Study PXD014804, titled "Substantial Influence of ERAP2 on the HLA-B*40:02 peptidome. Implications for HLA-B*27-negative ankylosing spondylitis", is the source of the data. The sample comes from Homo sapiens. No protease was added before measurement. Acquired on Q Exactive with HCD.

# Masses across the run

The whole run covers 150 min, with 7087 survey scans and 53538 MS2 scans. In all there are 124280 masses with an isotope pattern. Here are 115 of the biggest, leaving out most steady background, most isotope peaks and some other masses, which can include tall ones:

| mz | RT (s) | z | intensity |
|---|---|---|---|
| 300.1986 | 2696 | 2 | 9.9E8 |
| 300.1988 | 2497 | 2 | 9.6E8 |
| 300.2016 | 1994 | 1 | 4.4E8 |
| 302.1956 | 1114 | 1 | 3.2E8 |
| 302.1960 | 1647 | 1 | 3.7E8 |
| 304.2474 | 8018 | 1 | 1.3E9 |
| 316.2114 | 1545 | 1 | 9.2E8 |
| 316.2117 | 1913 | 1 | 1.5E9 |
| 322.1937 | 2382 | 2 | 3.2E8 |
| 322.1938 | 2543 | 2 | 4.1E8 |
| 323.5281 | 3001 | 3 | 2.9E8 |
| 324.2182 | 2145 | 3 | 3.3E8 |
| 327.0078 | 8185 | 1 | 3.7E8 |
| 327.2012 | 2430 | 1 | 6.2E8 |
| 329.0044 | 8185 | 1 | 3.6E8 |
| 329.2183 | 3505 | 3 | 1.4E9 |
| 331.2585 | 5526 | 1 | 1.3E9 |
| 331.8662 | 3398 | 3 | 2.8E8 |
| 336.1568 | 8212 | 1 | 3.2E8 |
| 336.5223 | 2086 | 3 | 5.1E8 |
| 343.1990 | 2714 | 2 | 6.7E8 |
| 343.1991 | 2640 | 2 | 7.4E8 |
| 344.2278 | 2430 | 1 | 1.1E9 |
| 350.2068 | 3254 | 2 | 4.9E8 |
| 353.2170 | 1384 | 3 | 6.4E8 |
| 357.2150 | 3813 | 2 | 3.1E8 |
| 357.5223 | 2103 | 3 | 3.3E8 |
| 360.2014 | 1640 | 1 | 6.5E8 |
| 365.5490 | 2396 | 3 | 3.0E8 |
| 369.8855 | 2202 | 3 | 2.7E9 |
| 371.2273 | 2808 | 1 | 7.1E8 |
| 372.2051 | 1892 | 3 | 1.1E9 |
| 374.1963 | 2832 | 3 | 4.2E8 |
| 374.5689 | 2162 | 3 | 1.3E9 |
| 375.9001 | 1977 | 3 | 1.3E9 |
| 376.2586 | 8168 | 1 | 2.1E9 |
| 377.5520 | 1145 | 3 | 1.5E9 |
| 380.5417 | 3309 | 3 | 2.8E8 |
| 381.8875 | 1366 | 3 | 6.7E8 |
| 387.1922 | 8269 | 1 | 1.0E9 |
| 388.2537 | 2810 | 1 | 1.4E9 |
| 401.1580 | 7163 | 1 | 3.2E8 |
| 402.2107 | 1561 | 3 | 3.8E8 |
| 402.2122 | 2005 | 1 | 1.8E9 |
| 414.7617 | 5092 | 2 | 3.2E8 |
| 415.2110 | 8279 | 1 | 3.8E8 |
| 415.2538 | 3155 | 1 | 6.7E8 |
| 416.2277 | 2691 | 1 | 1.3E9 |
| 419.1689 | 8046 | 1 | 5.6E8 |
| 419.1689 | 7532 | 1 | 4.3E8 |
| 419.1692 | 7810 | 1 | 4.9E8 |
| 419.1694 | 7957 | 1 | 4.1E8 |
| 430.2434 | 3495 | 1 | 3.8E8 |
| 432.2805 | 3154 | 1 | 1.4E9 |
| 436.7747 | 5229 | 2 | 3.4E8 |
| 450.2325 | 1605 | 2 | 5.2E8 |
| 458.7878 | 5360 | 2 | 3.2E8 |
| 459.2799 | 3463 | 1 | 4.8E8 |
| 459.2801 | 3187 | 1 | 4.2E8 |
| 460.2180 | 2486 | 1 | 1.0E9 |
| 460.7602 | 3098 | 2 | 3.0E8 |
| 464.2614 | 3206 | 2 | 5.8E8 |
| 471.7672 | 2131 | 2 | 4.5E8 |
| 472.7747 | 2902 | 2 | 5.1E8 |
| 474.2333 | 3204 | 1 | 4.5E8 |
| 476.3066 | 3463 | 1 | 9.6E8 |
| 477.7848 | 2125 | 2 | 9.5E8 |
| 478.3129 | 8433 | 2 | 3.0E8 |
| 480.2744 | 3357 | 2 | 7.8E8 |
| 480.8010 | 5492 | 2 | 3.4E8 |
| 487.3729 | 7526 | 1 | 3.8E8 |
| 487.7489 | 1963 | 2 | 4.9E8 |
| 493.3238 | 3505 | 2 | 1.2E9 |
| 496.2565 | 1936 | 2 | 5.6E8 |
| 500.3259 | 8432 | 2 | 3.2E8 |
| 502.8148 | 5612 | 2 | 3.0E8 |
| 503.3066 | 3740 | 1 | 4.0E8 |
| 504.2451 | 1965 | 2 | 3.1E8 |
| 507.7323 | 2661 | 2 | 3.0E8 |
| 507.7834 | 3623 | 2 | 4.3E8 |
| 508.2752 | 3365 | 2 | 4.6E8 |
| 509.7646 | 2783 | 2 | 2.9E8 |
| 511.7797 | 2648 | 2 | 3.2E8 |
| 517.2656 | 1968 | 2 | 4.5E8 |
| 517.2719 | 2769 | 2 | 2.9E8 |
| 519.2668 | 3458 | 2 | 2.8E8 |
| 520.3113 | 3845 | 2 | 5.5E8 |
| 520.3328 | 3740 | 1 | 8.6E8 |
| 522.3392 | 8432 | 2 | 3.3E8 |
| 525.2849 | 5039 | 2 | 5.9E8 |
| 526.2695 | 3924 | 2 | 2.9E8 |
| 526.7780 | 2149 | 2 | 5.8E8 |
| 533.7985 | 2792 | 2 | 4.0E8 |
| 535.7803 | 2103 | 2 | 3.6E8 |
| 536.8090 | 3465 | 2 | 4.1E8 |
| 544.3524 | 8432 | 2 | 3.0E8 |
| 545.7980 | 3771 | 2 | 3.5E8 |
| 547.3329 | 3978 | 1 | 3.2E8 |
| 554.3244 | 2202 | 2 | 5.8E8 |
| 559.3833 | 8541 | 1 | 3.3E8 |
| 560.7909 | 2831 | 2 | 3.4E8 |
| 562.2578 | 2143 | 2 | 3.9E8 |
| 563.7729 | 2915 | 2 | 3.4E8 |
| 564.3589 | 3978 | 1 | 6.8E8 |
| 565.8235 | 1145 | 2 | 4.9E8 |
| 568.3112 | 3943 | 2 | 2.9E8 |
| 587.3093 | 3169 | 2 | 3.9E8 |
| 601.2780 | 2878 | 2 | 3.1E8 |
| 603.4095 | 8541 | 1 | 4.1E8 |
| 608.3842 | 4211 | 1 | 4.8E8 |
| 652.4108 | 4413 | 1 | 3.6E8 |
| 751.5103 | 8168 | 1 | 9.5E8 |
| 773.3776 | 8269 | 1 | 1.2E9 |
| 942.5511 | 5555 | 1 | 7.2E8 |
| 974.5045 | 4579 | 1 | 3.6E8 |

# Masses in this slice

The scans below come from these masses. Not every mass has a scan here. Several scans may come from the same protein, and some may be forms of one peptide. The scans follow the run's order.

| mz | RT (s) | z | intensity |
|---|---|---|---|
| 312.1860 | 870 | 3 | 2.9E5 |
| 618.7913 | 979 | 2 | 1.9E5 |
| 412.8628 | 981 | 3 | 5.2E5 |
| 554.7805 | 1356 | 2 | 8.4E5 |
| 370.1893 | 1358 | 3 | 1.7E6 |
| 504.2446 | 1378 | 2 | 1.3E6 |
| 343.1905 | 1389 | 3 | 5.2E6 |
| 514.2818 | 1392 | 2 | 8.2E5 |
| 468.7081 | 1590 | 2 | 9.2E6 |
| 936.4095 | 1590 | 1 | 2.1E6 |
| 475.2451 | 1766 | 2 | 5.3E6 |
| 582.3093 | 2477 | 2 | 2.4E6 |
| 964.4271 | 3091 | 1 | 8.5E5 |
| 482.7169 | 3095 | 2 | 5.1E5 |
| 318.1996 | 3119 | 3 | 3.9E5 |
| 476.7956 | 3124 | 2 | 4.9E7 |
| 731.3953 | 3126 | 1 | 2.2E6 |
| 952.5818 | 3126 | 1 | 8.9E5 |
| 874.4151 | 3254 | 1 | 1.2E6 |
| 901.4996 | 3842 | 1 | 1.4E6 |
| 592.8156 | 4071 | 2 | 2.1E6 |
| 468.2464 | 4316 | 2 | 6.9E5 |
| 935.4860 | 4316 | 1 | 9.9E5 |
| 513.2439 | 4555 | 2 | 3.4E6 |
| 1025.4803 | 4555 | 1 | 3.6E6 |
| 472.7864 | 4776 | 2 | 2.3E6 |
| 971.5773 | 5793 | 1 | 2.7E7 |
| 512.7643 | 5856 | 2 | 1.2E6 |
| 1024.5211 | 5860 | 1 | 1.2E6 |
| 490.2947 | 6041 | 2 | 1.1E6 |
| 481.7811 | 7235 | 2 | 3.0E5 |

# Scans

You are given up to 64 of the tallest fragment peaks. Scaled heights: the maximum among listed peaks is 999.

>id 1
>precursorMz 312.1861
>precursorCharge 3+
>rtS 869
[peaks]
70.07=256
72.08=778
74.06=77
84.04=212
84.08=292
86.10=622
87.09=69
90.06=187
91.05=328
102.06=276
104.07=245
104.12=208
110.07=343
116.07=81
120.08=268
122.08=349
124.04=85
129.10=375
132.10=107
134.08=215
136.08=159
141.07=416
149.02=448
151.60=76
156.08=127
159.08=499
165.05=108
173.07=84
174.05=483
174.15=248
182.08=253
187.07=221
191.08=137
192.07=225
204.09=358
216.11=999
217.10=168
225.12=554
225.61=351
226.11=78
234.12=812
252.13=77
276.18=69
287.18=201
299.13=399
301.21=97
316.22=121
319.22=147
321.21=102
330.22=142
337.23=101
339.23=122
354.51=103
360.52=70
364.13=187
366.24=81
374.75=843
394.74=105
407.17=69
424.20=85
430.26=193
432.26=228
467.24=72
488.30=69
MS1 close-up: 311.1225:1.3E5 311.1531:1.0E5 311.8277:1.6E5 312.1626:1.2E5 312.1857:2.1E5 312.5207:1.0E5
Ion assignments:
72.08  immonium V
84.04  immonium E-H2O
84.08  immonium K-NH3
90.06  y1
102.06  immonium E
120.08  immonium F
159.08  a2
187.07  b2
301.21  y5(2+)
366.24  y6-NH3(2+)
374.75  y6(2+)
430.26  y7-H2O(2+)
Top hit: GEFKRKVA (0.85)
From: Ubiquitin-conjugating enzyme E2 G1 (UBE2G1, P62253)

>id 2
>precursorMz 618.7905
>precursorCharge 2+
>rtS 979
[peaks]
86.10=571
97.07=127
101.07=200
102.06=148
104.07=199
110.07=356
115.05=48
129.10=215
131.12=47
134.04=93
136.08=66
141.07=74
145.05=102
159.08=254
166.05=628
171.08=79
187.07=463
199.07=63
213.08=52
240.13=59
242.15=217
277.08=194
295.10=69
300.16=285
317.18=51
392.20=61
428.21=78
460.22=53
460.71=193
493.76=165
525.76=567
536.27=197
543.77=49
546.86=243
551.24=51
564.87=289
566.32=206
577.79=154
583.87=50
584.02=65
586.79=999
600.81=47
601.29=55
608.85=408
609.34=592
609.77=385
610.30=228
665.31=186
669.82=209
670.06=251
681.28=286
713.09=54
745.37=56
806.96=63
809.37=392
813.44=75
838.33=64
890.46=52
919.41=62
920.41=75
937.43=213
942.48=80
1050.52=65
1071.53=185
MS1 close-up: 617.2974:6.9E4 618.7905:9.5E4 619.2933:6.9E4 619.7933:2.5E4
Ion assignments:
86.10  immonium L/I
101.07  immonium Q
102.06  immonium E
159.08  a2
166.05  y1
187.07  b2
242.15  int LQ
277.08  y2-H2O
295.10  y2
300.16  b3
428.21  b4
460.22  y7-H2O(2+)
460.71  y7-NH3(2+)
493.76  y8-CH4SO(2+)
525.76  y8(2+)
536.27  b9(2+)
586.79  precursor-CH4SO(2+)
681.28  y5
745.37  y6-CH4SO
809.37  y6
813.44  b7
919.41  y7-H2O
920.41  y7-NH3
937.43  y7
942.48  b8
1050.52  y8
1071.53  b9
Top hit: GELQKKEEEM[Oxidation] (0.99)
From: Septin-6 (SEPTIN6, Q14141) (or a close relative)

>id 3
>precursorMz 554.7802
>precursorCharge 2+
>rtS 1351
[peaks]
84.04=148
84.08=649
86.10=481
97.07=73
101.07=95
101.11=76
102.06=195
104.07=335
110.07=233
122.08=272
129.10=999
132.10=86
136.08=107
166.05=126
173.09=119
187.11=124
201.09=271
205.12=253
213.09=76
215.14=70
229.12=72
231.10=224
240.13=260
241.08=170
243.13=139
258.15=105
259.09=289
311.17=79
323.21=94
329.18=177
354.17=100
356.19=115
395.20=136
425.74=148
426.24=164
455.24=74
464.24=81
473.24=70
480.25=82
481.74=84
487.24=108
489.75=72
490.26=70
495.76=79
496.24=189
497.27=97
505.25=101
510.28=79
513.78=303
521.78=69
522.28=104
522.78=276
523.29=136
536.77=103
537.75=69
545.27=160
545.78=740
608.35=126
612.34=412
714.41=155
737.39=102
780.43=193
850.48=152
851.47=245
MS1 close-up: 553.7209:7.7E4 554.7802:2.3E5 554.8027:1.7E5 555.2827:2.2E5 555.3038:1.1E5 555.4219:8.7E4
Ion assignments:
84.04  immonium E-H2O
84.08  immonium K-NH3
86.10  immonium L/I
101.11  immonium K
102.06  a1
187.11  y2-H2O
205.12  y2
231.10  a2
241.08  b2-H2O
259.09  b2
354.17  b3-H2O
425.74  y7(2+)
480.25  y4
481.74  y8-NH3(2+)
487.24  b8-H2O(2+)
490.26  y8(2+)
496.24  b8(2+)
522.78  precursor-CH4SO(2+)
545.78  precursor-H2O(2+)
608.35  y5
737.39  y6
850.48  y7
Top hit: EELEKM[Oxidation]KSV (0.99)
From: MICOS complex subunit MIC60 (IMMT, Q16891)
Probable co-eluting peptide: KEAPAPPKAEA (2+), giving b2 258.15, b3 329.18, b4 426.24, b5 497.27, y6 612.34, y8 780.43, y9 851.47

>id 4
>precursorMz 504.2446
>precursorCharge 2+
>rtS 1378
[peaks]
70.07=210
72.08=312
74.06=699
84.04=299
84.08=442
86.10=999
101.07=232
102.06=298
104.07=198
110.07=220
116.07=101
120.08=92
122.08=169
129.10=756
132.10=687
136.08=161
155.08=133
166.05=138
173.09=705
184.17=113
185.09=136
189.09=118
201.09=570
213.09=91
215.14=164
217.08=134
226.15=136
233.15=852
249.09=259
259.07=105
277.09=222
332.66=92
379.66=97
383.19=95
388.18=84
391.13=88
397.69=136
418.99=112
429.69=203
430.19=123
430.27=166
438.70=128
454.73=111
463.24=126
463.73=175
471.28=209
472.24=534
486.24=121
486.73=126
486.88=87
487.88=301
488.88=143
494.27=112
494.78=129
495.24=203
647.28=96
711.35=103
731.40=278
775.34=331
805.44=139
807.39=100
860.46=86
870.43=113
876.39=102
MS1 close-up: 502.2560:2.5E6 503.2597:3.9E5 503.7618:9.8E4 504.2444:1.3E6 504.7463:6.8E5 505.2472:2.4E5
Ion assignments:
74.06  immonium T
84.04  immonium E-H2O
84.08  immonium K-NH3
86.10  immonium L/I
101.07  immonium Q
102.06  immonium E
132.10  y1
213.09  b2-CH4SO
215.14  y2-H2O
233.15  y2
249.09  a2
259.07  b2-H2O
277.09  b2
379.66  b7-NH3(2+)
388.18  b7(2+)
391.13  b3
429.69  b8-H2O(2+)
430.19  b8-NH3(2+)
438.70  b8(2+)
472.24  y5-NH3
495.24  precursor-H2O(2+)
647.28  b6
711.35  b7-CH4SO
731.40  y7
775.34  b7
860.46  y8
876.39  b8
Top hit: M[Oxidation]ENKAGQTL (0.99)
From: UBAP1-MVB12-associated (UMA)-domain containing protein 1 (UMAD1, C9J7I0)

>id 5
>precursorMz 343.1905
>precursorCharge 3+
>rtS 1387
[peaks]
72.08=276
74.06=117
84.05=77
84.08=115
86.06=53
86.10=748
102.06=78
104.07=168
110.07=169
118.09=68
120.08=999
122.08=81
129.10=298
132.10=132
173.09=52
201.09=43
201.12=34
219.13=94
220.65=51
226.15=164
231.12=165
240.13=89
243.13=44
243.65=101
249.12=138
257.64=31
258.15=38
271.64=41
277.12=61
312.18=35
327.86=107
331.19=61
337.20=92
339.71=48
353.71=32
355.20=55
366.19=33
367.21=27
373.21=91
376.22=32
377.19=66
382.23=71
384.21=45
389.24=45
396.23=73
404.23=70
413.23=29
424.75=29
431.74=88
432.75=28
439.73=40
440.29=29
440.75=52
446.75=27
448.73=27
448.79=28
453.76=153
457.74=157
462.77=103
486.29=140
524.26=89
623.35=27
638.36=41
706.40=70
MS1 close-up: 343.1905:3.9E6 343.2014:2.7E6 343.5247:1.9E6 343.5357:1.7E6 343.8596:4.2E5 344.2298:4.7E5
Ion assignments:
84.05  immonium E-H2O
84.08  immonium K-NH3
86.10  immonium L/I
102.06  immonium E
110.07  immonium H
120.08  immonium F
132.10  y1
226.15  int PK
240.13  int EK-H2O
243.13  y2-H2O
243.65  y4(2+)
249.12  a2
258.15  int EK
271.64  b4(2+)
277.12  b2
312.18  y5(2+)
355.20  int PKE
376.22  y6(2+)
384.21  b6(2+)
389.24  y3
431.74  y7-H2O(2+)
439.73  b7-H2O(2+)
440.75  y7(2+)
448.73  b7(2+)
486.29  y4
524.26  b4-H2O
623.35  y5
Top hit: FEKHPKEL (0.99)
From: Large ribosomal subunit protein mL51 (MRPL51, Q4U2R6)

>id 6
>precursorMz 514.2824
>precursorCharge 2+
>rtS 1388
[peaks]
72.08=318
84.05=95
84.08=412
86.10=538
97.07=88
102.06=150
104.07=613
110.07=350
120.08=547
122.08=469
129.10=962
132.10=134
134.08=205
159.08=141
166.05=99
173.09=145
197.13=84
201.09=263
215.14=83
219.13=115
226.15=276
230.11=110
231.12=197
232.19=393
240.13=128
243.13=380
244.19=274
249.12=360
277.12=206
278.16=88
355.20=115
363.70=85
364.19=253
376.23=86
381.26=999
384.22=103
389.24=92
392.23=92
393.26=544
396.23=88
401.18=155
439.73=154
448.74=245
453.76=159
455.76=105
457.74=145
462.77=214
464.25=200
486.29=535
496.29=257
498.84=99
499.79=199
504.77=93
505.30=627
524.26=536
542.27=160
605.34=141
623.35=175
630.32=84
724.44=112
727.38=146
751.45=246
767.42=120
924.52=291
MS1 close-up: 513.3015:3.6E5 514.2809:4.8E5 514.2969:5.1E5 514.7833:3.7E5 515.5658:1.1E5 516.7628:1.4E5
The same neutral mass as scan 5, at another charge and at about the same time. The peaks in common include scan 5's b2, b6(2+), b7(2+), y1, y3, y4, y5 and y6(2+).
Ion assignments:
84.05  immonium E-H2O
84.08  immonium K-NH3
86.10  immonium L/I
102.06  immonium E
110.07  immonium H
120.08  immonium F
132.10  y1
243.13  y2-H2O
249.12  a2
277.12  b2
355.20  int PKE
376.23  y6(2+)
384.22  b6(2+)
389.24  y3
439.73  b7-H2O(2+)
448.74  b7(2+)
486.29  y4
524.26  b4-H2O
542.27  b4
605.34  y5-H2O
623.35  y5
751.45  y6
767.42  b6
Top hit: FEKHPKEL (0.99)
From: Large ribosomal subunit protein mL51 (MRPL51, Q4U2R6)

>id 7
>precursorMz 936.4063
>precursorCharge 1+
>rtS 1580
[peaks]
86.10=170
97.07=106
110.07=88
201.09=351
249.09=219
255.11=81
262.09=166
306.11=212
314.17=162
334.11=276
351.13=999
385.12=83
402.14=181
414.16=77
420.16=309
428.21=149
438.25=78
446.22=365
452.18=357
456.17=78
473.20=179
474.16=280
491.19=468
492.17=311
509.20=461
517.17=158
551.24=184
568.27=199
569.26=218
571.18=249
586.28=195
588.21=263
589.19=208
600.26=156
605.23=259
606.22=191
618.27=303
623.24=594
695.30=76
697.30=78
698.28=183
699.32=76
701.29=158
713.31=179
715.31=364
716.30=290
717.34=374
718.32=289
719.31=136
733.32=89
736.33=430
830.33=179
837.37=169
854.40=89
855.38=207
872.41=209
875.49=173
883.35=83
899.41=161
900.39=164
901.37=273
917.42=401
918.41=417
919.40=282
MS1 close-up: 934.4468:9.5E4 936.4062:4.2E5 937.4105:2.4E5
Ion assignments:
86.10  immonium L/I
201.09  b2
249.09  int TM[Oxidation]
262.09  int M[Oxidation]N
306.11  int GTM[Oxidation]
314.17  b3
351.13  y3
420.16  int NGTM[Oxidation]
428.21  b4
452.18  y4
491.19  y5-H2O
492.17  y5-NH3
509.20  y5
568.27  b6-H2O
569.26  b6-NH3
586.28  b6
605.23  y6-H2O
606.22  y6-NH3
623.24  y6
715.31  b7-H2O
716.30  b7-NH3
718.32  y7-H2O
719.31  y7-NH3
733.32  b7
736.33  y7
830.33  b8-NH3
872.41  precursor-CH4SO
918.41  precursor-H2O
Top hit: AEINGTM[Oxidation]NA (0.99)
From: Septin-6 (SEPTIN6, Q14141)

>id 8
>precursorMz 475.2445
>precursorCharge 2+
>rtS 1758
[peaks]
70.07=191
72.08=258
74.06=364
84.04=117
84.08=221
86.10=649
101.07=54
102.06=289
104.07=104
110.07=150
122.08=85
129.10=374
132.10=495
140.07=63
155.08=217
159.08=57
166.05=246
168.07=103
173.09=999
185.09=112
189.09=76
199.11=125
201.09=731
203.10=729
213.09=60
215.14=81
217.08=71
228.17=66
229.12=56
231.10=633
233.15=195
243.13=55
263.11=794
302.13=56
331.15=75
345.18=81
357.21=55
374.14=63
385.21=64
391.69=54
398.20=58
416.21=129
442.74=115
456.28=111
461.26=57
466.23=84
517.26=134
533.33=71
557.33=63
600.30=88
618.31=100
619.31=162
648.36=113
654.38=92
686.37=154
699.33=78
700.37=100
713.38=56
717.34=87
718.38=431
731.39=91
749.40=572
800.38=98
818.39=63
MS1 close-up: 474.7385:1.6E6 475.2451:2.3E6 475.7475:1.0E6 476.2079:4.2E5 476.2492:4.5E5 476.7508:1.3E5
Ion assignments:
74.06  immonium T
84.04  immonium E-H2O
84.08  immonium K-NH3
86.10  immonium L/I
102.06  immonium E
132.10  y1
173.09  a2
201.09  b2
215.14  y2-H2O
233.15  y2
302.13  b3
345.18  int TDK
416.21  int TDKA
466.23  precursor-H2O(2+)
533.33  y5
648.36  y6
699.33  b7-H2O
717.34  b7
731.39  y7-H2O
749.40  y7
800.38  b8-H2O
818.39  b8
Top hit: AETDKATTL (0.99)
From: Transcription factor-like 5 protein (TCFL5, Q9UL49)

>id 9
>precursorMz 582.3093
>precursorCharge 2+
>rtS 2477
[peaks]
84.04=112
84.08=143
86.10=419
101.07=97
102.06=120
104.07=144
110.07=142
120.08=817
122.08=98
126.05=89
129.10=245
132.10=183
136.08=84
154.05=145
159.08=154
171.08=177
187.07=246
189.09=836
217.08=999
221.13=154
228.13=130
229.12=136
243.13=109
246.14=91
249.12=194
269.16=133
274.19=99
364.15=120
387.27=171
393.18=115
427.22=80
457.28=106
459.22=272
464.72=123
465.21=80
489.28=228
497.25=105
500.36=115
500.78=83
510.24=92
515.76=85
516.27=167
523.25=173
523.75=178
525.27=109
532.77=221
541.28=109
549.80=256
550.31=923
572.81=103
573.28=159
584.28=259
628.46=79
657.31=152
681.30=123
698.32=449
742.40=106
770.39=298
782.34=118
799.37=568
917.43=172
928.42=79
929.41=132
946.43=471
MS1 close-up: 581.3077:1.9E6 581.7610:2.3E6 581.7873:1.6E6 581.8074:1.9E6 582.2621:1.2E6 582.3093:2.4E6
Ion assignments:
84.04  immonium E-H2O
84.08  immonium K-NH3
86.10  immonium L/I
102.06  immonium E
159.08  a2
187.07  b2
274.19  y2
387.27  y3
457.28  y8-CH4SO(2+)
489.28  y8(2+)
500.36  y4
550.31  precursor-CH4SO(2+)
628.46  y5
Top hit: GESDM[Oxidation]KIIRV (0.90)
From: Very long chain fatty acid elongase 5 (ELOVL5, Q9NYP7)
Probable co-eluting peptide: SEFTNSNNHL (2+), giving y1 132.10, b2 217.08, y2 269.16, b3 364.15, y4 497.25, y5 584.28, y6 698.32, y7 799.37, y8 946.43

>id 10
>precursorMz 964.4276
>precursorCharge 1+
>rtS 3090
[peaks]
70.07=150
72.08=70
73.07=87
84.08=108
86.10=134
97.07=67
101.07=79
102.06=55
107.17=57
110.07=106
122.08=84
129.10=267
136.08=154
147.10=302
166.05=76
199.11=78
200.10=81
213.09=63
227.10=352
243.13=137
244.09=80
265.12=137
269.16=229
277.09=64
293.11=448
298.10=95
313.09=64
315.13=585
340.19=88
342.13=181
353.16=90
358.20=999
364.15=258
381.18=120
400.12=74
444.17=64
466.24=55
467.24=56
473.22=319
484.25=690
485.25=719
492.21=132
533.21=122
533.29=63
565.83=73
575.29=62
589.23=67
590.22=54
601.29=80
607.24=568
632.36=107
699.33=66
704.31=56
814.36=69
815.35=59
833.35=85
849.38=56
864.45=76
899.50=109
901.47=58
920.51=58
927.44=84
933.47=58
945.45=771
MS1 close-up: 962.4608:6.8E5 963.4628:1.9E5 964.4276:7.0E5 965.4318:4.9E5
Ion assignments:
70.07  immonium P
86.10  immonium L/I
101.07  immonium Q
102.06  immonium E
136.08  immonium Y
243.13  y2-H2O
265.12  a2
293.11  b2
315.13  int AQD
340.19  y3-H2O
342.13  int DPE
358.20  y3
364.15  b3
444.17  int EAQD
473.22  y4
492.21  b4
601.29  y5
607.24  b5
Top hit: YEAQDPEI (0.99)
From: Protein C10 (C12orf57, Q99622)

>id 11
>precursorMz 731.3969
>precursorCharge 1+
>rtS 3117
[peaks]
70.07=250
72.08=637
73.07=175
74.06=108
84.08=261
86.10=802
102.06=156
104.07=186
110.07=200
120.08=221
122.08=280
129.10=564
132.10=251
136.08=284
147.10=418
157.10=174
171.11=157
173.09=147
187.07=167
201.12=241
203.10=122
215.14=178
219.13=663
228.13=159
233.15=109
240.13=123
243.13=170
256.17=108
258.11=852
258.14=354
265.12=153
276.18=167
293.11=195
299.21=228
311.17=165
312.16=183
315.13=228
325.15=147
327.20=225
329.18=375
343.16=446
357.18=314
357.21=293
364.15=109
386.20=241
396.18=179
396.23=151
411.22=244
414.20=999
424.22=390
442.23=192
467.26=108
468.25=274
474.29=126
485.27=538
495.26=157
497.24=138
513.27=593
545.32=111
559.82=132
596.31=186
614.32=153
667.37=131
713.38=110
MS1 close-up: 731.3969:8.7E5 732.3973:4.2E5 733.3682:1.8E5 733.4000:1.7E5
Ion assignments:
72.08  immonium V
74.06  immonium T
187.07  b2
201.12  y2-H2O
219.13  y2
228.13  int AVG
240.13  int GVT-H2O
256.17  int VGV
258.11  b3
258.14  int GVT
327.20  int AVGV
329.18  a4
343.16  int DAVG
357.18  b4
357.21  y4-H2O
386.20  a5
414.20  b5
474.29  y5
485.27  a6
495.26  b6-H2O
513.27  b6
596.31  b7-H2O
614.32  b7
713.38  precursor-H2O
Top hit: ADAVGVTV (0.99)
From: Histone chaperone ASF1A (ASF1A, Q9Y294)

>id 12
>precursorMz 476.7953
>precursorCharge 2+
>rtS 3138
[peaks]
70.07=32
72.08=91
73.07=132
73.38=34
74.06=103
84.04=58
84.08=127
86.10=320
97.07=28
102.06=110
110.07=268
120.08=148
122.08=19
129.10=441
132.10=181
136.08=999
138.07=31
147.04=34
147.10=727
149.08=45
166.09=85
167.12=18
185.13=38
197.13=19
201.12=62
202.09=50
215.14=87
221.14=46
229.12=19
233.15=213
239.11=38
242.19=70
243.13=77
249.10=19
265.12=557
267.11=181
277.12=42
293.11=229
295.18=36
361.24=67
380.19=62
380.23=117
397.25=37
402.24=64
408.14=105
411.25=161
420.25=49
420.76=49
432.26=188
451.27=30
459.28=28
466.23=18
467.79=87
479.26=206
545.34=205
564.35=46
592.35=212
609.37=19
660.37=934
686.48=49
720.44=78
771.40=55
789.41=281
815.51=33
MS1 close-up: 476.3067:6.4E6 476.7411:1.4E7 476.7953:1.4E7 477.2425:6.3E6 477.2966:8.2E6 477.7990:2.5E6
Ion assignments:
72.08  immonium V
74.06  immonium T
84.04  immonium E-H2O
84.08  immonium K-NH3
86.10  immonium L/I
102.06  immonium E
110.07  immonium H
132.10  y1
215.14  y2-H2O
233.15  y2
239.11  a2
249.10  b2-H2O
267.11  b2
361.24  y3
402.24  b7-H2O(2+)
411.25  b7(2+)
451.27  a4
467.79  precursor-H2O(2+)
479.26  b4
564.35  a5
592.35  b5
686.48  y6
720.44  b6
Top hit: HELVIKTL (0.99)
From: Regulator of MON1-CCZ1 complex (RMC1, Q96DM3)
Probable co-eluting peptide: YEDISRGL (2+), giving b2 293.11, b3 408.14, y4 432.26, y5 545.34, y6 660.37, y7 789.41

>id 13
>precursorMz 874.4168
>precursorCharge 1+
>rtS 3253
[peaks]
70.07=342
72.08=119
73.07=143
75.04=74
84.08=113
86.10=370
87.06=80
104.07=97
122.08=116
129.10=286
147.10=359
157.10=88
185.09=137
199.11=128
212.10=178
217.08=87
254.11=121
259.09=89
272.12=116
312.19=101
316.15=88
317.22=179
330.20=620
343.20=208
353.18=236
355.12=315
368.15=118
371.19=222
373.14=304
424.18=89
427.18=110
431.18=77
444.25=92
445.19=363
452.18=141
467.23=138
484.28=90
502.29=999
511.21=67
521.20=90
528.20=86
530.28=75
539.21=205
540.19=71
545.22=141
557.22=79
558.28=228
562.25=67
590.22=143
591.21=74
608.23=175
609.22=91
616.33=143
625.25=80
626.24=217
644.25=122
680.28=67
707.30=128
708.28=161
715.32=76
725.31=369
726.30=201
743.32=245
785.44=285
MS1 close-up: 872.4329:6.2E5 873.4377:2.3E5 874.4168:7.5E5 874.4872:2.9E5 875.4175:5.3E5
Ion assignments:
70.07  immonium P
72.08  immonium V
86.10  immonium L/I
87.06  immonium N
254.11  int PSS-H2O
259.09  b2
272.12  int PSS
371.19  int PSSV
373.14  b3
452.18  b4-H2O
484.28  y5-H2O
502.29  y5
539.21  b5-H2O
540.19  b5-NH3
557.22  b5
616.33  y6
626.24  b6-H2O
644.25  b6
715.32  a7
725.31  b7-H2O
726.30  b7-NH3
743.32  b7
Top hit: EENPSSVL (0.99)
From: Glucocorticoid receptor (NR3C1, P04150)

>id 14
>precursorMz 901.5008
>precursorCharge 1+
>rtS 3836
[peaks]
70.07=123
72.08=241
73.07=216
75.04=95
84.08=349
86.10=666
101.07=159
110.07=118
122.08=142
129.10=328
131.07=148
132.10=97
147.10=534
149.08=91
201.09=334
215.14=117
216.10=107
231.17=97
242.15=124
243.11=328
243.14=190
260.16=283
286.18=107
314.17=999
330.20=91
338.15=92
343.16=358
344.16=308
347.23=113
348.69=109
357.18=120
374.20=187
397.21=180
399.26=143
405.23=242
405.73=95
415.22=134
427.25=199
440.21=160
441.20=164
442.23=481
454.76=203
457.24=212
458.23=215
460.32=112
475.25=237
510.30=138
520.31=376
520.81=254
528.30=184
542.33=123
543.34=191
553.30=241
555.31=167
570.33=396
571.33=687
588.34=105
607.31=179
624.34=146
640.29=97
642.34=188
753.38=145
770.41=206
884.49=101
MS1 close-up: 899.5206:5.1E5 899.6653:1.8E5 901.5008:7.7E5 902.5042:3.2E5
Ion assignments:
86.10  immonium L/I
101.07  immonium Q
132.10  y1
201.09  b2
242.15  y2-H2O
260.16  y2
286.18  a3
314.17  b3
344.16  int TNQ
374.20  y3
399.26  a4
427.25  b4
457.24  y4-H2O
458.23  y4-NH3
475.25  y4
510.30  b5-H2O
528.30  b5
570.33  y5-H2O
588.34  y5
624.34  b6-H2O
642.34  b6
753.38  b7-NH3
770.41  b7
Top hit: AEIITNQI (0.99)
From: Glucocorticoid receptor (NR3C1, P04150)

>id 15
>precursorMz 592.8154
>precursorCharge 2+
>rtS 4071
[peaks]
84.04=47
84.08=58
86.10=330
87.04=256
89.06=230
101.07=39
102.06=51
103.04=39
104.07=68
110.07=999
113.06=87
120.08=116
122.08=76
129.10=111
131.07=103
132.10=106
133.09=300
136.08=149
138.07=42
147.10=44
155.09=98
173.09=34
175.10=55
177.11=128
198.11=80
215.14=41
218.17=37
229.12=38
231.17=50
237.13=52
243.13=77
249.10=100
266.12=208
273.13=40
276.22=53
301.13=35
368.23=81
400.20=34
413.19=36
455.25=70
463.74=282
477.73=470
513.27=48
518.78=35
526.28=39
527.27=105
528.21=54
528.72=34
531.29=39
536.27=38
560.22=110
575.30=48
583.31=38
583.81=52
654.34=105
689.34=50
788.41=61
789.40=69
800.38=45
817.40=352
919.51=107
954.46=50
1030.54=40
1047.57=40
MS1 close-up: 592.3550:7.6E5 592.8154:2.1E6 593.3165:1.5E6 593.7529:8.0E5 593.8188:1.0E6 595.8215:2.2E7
Ion assignments:
84.04  immonium Q-NH3
86.10  immonium L/I
101.07  immonium Q
110.07  immonium H
120.08  immonium F
132.10  y1
136.08  immonium Y
231.17  y2
237.13  int HV
249.10  b2-NH3
266.12  b2
273.13  int YH-CO
301.13  int YH
368.23  y3
400.20  b6-H2O(2+)
413.19  b3
477.73  b7(2+)
526.28  b4
527.27  b8(2+)
531.29  y4
583.81  precursor-H2O(2+)
654.34  b5
789.40  a6
800.38  b6-NH3
817.40  b6
919.51  y7
954.46  b7
1030.54  y8-NH3
1047.57  y8
Top hit: HQFLQYHVL (0.99)
From: Regulator of MON1-CCZ1 complex (RMC1, Q96DM3)

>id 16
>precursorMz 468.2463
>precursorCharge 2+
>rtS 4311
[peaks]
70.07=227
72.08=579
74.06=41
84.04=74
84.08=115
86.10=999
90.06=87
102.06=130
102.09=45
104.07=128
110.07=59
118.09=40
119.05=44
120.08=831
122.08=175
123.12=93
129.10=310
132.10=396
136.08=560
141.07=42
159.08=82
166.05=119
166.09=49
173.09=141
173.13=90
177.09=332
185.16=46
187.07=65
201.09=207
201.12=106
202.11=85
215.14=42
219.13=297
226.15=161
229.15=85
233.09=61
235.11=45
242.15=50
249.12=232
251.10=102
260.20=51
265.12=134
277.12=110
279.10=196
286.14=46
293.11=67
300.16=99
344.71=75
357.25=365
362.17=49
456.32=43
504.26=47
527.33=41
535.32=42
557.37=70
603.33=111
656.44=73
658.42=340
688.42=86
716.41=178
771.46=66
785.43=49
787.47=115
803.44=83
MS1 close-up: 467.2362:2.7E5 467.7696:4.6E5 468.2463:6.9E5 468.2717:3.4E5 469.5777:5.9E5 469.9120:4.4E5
Ion assignments:
72.08  immonium V
84.04  immonium E-H2O
86.10  immonium L/I
90.06  y1
102.06  immonium E
120.08  immonium F
159.08  y2-H2O
173.09  a2
177.09  y2
201.09  b2
300.16  b3
Top hit: AEVIQAFSA (0.90)
From: Protein C10 (C12orf57, Q99622)
Probable co-eluting peptide: FEARVISL (2+), giving y1 132.10, y2 219.13, b2 277.12, b4 504.26, b5 603.33, y6 658.42, b6 716.41, y7 787.47, b7 803.44

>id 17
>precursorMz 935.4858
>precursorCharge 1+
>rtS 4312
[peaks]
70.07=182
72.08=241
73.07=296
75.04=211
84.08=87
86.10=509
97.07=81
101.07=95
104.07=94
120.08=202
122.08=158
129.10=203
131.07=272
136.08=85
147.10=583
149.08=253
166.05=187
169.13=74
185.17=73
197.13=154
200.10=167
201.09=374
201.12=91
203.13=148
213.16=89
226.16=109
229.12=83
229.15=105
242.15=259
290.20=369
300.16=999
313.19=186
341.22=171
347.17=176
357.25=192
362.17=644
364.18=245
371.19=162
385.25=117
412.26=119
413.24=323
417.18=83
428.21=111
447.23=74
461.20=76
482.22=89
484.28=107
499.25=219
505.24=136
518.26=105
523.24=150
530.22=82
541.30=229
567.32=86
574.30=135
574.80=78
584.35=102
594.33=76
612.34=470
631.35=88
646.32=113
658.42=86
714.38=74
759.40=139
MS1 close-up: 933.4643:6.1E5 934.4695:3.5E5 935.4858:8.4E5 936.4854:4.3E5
Ion assignments:
72.08  immonium V
86.10  immonium L/I
101.07  immonium Q
120.08  immonium F
201.09  b2
300.16  b3
313.19  int IQA
341.22  int VIQ
347.17  int QAF
385.25  a4
412.26  int VIQA
413.24  b4
505.24  y5-H2O
541.30  b5
594.33  b6-H2O
612.34  b6
759.40  b7
Top hit: AEVIQAFSA (0.99)
From: Protein C10 (C12orf57, Q99622)

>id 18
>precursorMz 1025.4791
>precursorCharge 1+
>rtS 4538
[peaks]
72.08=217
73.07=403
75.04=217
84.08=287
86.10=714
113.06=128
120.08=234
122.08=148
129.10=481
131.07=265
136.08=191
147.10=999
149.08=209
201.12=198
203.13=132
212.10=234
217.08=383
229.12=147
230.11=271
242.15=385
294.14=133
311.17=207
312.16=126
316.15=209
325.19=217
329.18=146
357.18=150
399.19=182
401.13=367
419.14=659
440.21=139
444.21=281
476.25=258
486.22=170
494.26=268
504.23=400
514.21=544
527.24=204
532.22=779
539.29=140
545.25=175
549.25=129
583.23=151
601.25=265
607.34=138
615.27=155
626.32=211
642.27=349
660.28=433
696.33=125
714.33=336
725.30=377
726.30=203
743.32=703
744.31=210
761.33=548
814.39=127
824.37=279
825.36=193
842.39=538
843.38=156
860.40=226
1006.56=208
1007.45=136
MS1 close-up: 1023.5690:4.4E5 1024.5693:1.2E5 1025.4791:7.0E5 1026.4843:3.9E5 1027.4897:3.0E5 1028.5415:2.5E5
Ion assignments:
72.08  immonium V
86.10  immonium L/I
120.08  immonium F
201.12  int TV
212.10  int QT-H2O
217.08  b2
229.12  int DL
230.11  int QT
242.15  int LQ
311.17  int QTV-H2O
316.15  int SDL
329.18  int QTV
357.18  int DLQ
401.13  b4-H2O
419.14  b4
444.21  int SDLQ
476.25  y4-H2O
494.26  y4
504.23  a5
514.21  b5-H2O
532.22  b5
607.34  y5
642.27  b6-H2O
660.28  b6
743.32  b7-H2O
744.31  b7-NH3
761.33  b7
842.39  b8-H2O
860.40  b8
Top hit: SESDLQTVF (0.99)
From: Putative E3 ubiquitin-protein ligase UBR7 (UBR7, Q8N806)

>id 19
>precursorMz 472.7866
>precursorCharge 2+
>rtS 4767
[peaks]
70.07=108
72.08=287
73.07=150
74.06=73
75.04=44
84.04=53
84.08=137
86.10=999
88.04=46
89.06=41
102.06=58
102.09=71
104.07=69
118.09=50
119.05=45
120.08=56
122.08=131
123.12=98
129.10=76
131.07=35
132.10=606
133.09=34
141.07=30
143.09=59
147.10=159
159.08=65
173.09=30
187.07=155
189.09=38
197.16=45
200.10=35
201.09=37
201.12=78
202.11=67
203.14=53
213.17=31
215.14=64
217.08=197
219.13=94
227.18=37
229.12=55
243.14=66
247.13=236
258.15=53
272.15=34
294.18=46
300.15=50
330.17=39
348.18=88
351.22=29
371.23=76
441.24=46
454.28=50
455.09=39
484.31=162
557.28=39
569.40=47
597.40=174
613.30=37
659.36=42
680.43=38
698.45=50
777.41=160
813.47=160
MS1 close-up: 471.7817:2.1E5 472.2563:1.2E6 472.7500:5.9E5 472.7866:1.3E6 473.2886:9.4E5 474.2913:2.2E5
Ion assignments:
74.06  immonium T
84.04  immonium E-H2O
84.08  immonium K-NH3
86.10  immonium L/I
88.04  immonium D
102.06  immonium E
132.10  y1
189.09  int TD-CO
215.14  int IT
217.08  int TD
227.18  int LL
229.12  y2-H2O
243.14  int EL
247.13  y2
258.15  b2
330.17  y3-H2O
348.18  y3
371.23  b3
484.31  b4
569.40  a5
597.40  b5
680.43  b6-H2O
698.45  b6
813.47  b7
Top hit: KELLITDL (0.90); else IEKILTDL (0.05)
From: CCAAT/enhancer-binding protein zeta (CEBPZ, Q03701)

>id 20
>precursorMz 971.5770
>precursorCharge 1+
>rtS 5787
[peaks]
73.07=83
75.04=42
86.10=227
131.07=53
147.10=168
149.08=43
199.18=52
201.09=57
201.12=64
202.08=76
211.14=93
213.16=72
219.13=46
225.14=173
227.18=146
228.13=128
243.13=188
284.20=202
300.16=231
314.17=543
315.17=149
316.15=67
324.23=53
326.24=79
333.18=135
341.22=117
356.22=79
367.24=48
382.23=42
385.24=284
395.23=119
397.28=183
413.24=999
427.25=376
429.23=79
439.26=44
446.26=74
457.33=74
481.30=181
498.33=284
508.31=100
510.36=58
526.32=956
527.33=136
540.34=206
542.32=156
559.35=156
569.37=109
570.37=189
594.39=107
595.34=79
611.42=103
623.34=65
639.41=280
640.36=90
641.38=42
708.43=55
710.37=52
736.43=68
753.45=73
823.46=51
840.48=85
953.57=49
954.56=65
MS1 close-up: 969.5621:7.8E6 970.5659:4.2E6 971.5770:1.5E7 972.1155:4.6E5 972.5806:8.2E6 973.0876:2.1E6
Ion assignments:
86.10  immonium L/I
199.18  int LL-CO
201.09  int EA
201.12  y2-H2O
202.08  int NS
213.16  int VL
219.13  y2
227.18  int LL
228.13  int LN
243.13  b2
284.20  int AVL
300.16  int EAV
314.17  b3
315.17  y3-H2O
326.24  int VLL
333.18  y3
341.22  int LLN
385.24  a4
395.23  b4-H2O
397.28  int AVLL
413.24  b4
429.23  y4-NH3
446.26  y4
498.33  a5
508.31  b5-H2O
526.32  b5
542.32  y5-NH3
559.35  y5
611.42  a6
639.41  b6
641.38  y6-NH3
736.43  b7-NH3
753.45  b7
823.46  b8-NH3
840.48  b8
953.57  precursor-H2O
954.56  precursor-NH3
Top hit: IEAVLLNSL (0.85); else AEVLILNSI (0.15)
From: G1/S-specific cyclin-D2 (CCND2, P30279)

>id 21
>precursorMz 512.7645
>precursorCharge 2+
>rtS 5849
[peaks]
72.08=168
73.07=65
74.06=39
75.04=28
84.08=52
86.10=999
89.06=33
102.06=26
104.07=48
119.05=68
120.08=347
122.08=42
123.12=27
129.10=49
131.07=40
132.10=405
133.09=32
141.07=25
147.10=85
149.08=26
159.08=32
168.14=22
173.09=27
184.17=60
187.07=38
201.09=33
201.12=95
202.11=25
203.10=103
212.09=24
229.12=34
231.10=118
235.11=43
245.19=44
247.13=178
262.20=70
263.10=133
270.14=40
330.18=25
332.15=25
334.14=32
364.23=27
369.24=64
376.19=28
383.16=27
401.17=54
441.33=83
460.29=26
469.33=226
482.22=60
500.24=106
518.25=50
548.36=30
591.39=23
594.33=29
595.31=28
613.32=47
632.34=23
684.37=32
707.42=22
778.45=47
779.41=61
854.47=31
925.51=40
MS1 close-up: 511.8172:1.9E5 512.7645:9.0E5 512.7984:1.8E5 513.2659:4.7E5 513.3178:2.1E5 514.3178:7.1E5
Ion assignments:
72.08  immonium V
74.06  a1
86.10  immonium L/I
102.06  immonium E
120.08  immonium F
132.10  y1
203.10  a2
229.12  y2-H2O
231.10  b2
235.11  int FD-CO
247.13  y2
263.10  int FD
332.15  b3
376.19  y3-H2O
401.17  b4-H2O
500.24  b5-H2O
518.25  b5
613.32  b6-H2O
Top hit: TETSVIFDI (0.99)
From: Regulator of MON1-CCZ1 complex (RMC1, Q96DM3)

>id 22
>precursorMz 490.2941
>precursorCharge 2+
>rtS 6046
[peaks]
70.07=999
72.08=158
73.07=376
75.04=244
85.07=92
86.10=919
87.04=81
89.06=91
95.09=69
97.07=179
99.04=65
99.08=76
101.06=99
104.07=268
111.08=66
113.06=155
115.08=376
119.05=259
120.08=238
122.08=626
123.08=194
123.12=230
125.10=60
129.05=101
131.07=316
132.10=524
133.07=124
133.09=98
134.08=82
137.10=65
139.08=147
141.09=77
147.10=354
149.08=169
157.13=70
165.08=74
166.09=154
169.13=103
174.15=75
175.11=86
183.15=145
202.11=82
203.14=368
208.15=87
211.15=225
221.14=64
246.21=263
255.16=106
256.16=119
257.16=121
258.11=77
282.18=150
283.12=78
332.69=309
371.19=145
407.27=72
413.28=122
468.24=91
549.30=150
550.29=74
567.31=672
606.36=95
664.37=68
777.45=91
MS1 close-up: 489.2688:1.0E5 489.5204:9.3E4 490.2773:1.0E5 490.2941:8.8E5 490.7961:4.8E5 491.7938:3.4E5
Ion assignments:
70.07  immonium P
72.08  immonium V
86.10  immonium L/I
132.10  y1
203.14  y2
258.11  b2
282.18  int PLA
371.19  b3
407.27  int LPVP
413.28  y4
468.24  b4
549.30  b5-H2O
550.29  b5-NH3
567.31  b5
664.37  b6
777.45  b7
Top hit: QELPVPLAL (0.99)
From: Nucleotide-binding oligomerization domain-containing protein 2 (NOD2, Q9HC29)

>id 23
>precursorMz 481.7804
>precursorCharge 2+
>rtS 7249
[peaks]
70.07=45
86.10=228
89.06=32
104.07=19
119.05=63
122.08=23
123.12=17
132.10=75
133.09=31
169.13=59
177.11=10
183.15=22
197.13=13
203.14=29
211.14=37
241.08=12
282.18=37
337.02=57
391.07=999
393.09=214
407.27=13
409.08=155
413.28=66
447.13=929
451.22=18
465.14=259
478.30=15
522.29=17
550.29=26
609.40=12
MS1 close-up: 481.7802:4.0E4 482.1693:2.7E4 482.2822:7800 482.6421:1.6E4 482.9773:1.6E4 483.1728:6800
Compared with scan 22, the neutral mass is about 17.03 Da lighter. Shared peaks include that scan's y1, y2 and y4. Moved by the same mass: scan 22's b2 to 241.08, b4 to 451.22, b5 to 550.29.
Ion assignments:
70.07  immonium P
86.10  immonium L/I
132.10  y1
203.14  y2
241.08  b2
413.28  y4
451.22  b4
522.29  a5
550.29  b5
609.40  y6
Top hit: [Gln->pyro-Glu]-QELPVPLAL (0.90)
From: Nucleotide-binding oligomerization domain-containing protein 2 (NOD2, Q9HC29)

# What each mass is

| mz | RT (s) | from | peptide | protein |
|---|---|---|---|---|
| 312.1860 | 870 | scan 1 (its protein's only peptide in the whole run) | GEFKRKVA | UBE2G1 (rests on one peptide) |
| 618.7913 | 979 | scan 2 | GELQKKEEEM[Oxidation] | SEPTIN6 (or a close relative) |
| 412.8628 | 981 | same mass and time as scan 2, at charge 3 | GELQKKEEEM[Oxidation] | SEPTIN6 (or a close relative) |
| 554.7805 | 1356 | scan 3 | EELEKM[Oxidation]KSV | IMMT |
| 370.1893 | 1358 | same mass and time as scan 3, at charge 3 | EELEKM[Oxidation]KSV | IMMT |
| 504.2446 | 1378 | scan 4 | M[Oxidation]ENKAGQTL | UMAD1 |
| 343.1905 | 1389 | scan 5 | FEKHPKEL | MRPL51 |
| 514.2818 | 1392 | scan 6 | FEKHPKEL | MRPL51 |
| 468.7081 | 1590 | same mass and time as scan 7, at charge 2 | AEINGTM[Oxidation]NA | SEPTIN6 |
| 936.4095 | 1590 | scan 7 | AEINGTM[Oxidation]NA | SEPTIN6 |
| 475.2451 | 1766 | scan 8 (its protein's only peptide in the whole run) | AETDKATTL | TCFL5 (rests on one peptide) |
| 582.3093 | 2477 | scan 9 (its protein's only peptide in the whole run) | GESDM[Oxidation]KIIRV | ELOVL5 (rests on one peptide) |
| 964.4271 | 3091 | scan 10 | YEAQDPEI | C12orf57 |
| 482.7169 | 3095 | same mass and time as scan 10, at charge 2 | YEAQDPEI | C12orf57 |
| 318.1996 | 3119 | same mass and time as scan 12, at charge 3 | HELVIKTL | RMC1 |
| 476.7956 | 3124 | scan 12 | HELVIKTL | RMC1 |
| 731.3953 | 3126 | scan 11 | ADAVGVTV | ASF1A |
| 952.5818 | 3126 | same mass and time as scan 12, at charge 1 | HELVIKTL | RMC1 |
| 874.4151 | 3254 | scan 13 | EENPSSVL | NR3C1 |
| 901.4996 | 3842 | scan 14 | AEIITNQI | NR3C1 |
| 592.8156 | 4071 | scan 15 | HQFLQYHVL | RMC1 |
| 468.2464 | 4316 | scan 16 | AEVIQAFSA | C12orf57 |
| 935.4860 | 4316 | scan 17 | AEVIQAFSA | C12orf57 |
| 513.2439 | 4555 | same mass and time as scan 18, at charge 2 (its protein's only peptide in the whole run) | SESDLQTVF | UBR7 (rests on one peptide) |
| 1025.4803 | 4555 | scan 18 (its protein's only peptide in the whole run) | SESDLQTVF | UBR7 (rests on one peptide) |
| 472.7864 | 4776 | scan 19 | KELLITDL | CEBPZ |
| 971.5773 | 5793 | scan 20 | IEAVLLNSL | CCND2 |
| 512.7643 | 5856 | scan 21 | TETSVIFDI | RMC1 |
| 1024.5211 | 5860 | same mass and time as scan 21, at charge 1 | TETSVIFDI | RMC1 |
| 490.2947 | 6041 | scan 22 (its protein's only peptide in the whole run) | QELPVPLAL | NOD2 (rests on one peptide) |
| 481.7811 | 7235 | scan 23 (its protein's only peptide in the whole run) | [Gln->pyro-Glu]-QELPVPLAL | NOD2 (rests on one peptide) |

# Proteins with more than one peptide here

- Scans 2 and 7: 2 peptides of Septin-6 (SEPTIN6, Q14141). These scans cover residues 223-231 and 333-342 of its 434 residues. 1 of the peptides could also come from a close relative.
- Scans 10, 16 and 17: 2 peptides of Protein C10 (C12orf57, Q99622). These scans cover residues 21-29 and 88-95 of its 126 residues.
- Scans 12, 15 and 21: 3 peptides of Regulator of MON1-CCZ1 complex (RMC1, Q96DM3). These scans cover residues 282-290, 502-509 and 519-527 of its 657 residues.
- Scans 13 and 14: 2 peptides of Glucocorticoid receptor (NR3C1, P04150). These scans cover residues 12-19 and 754-761 of its 777 residues.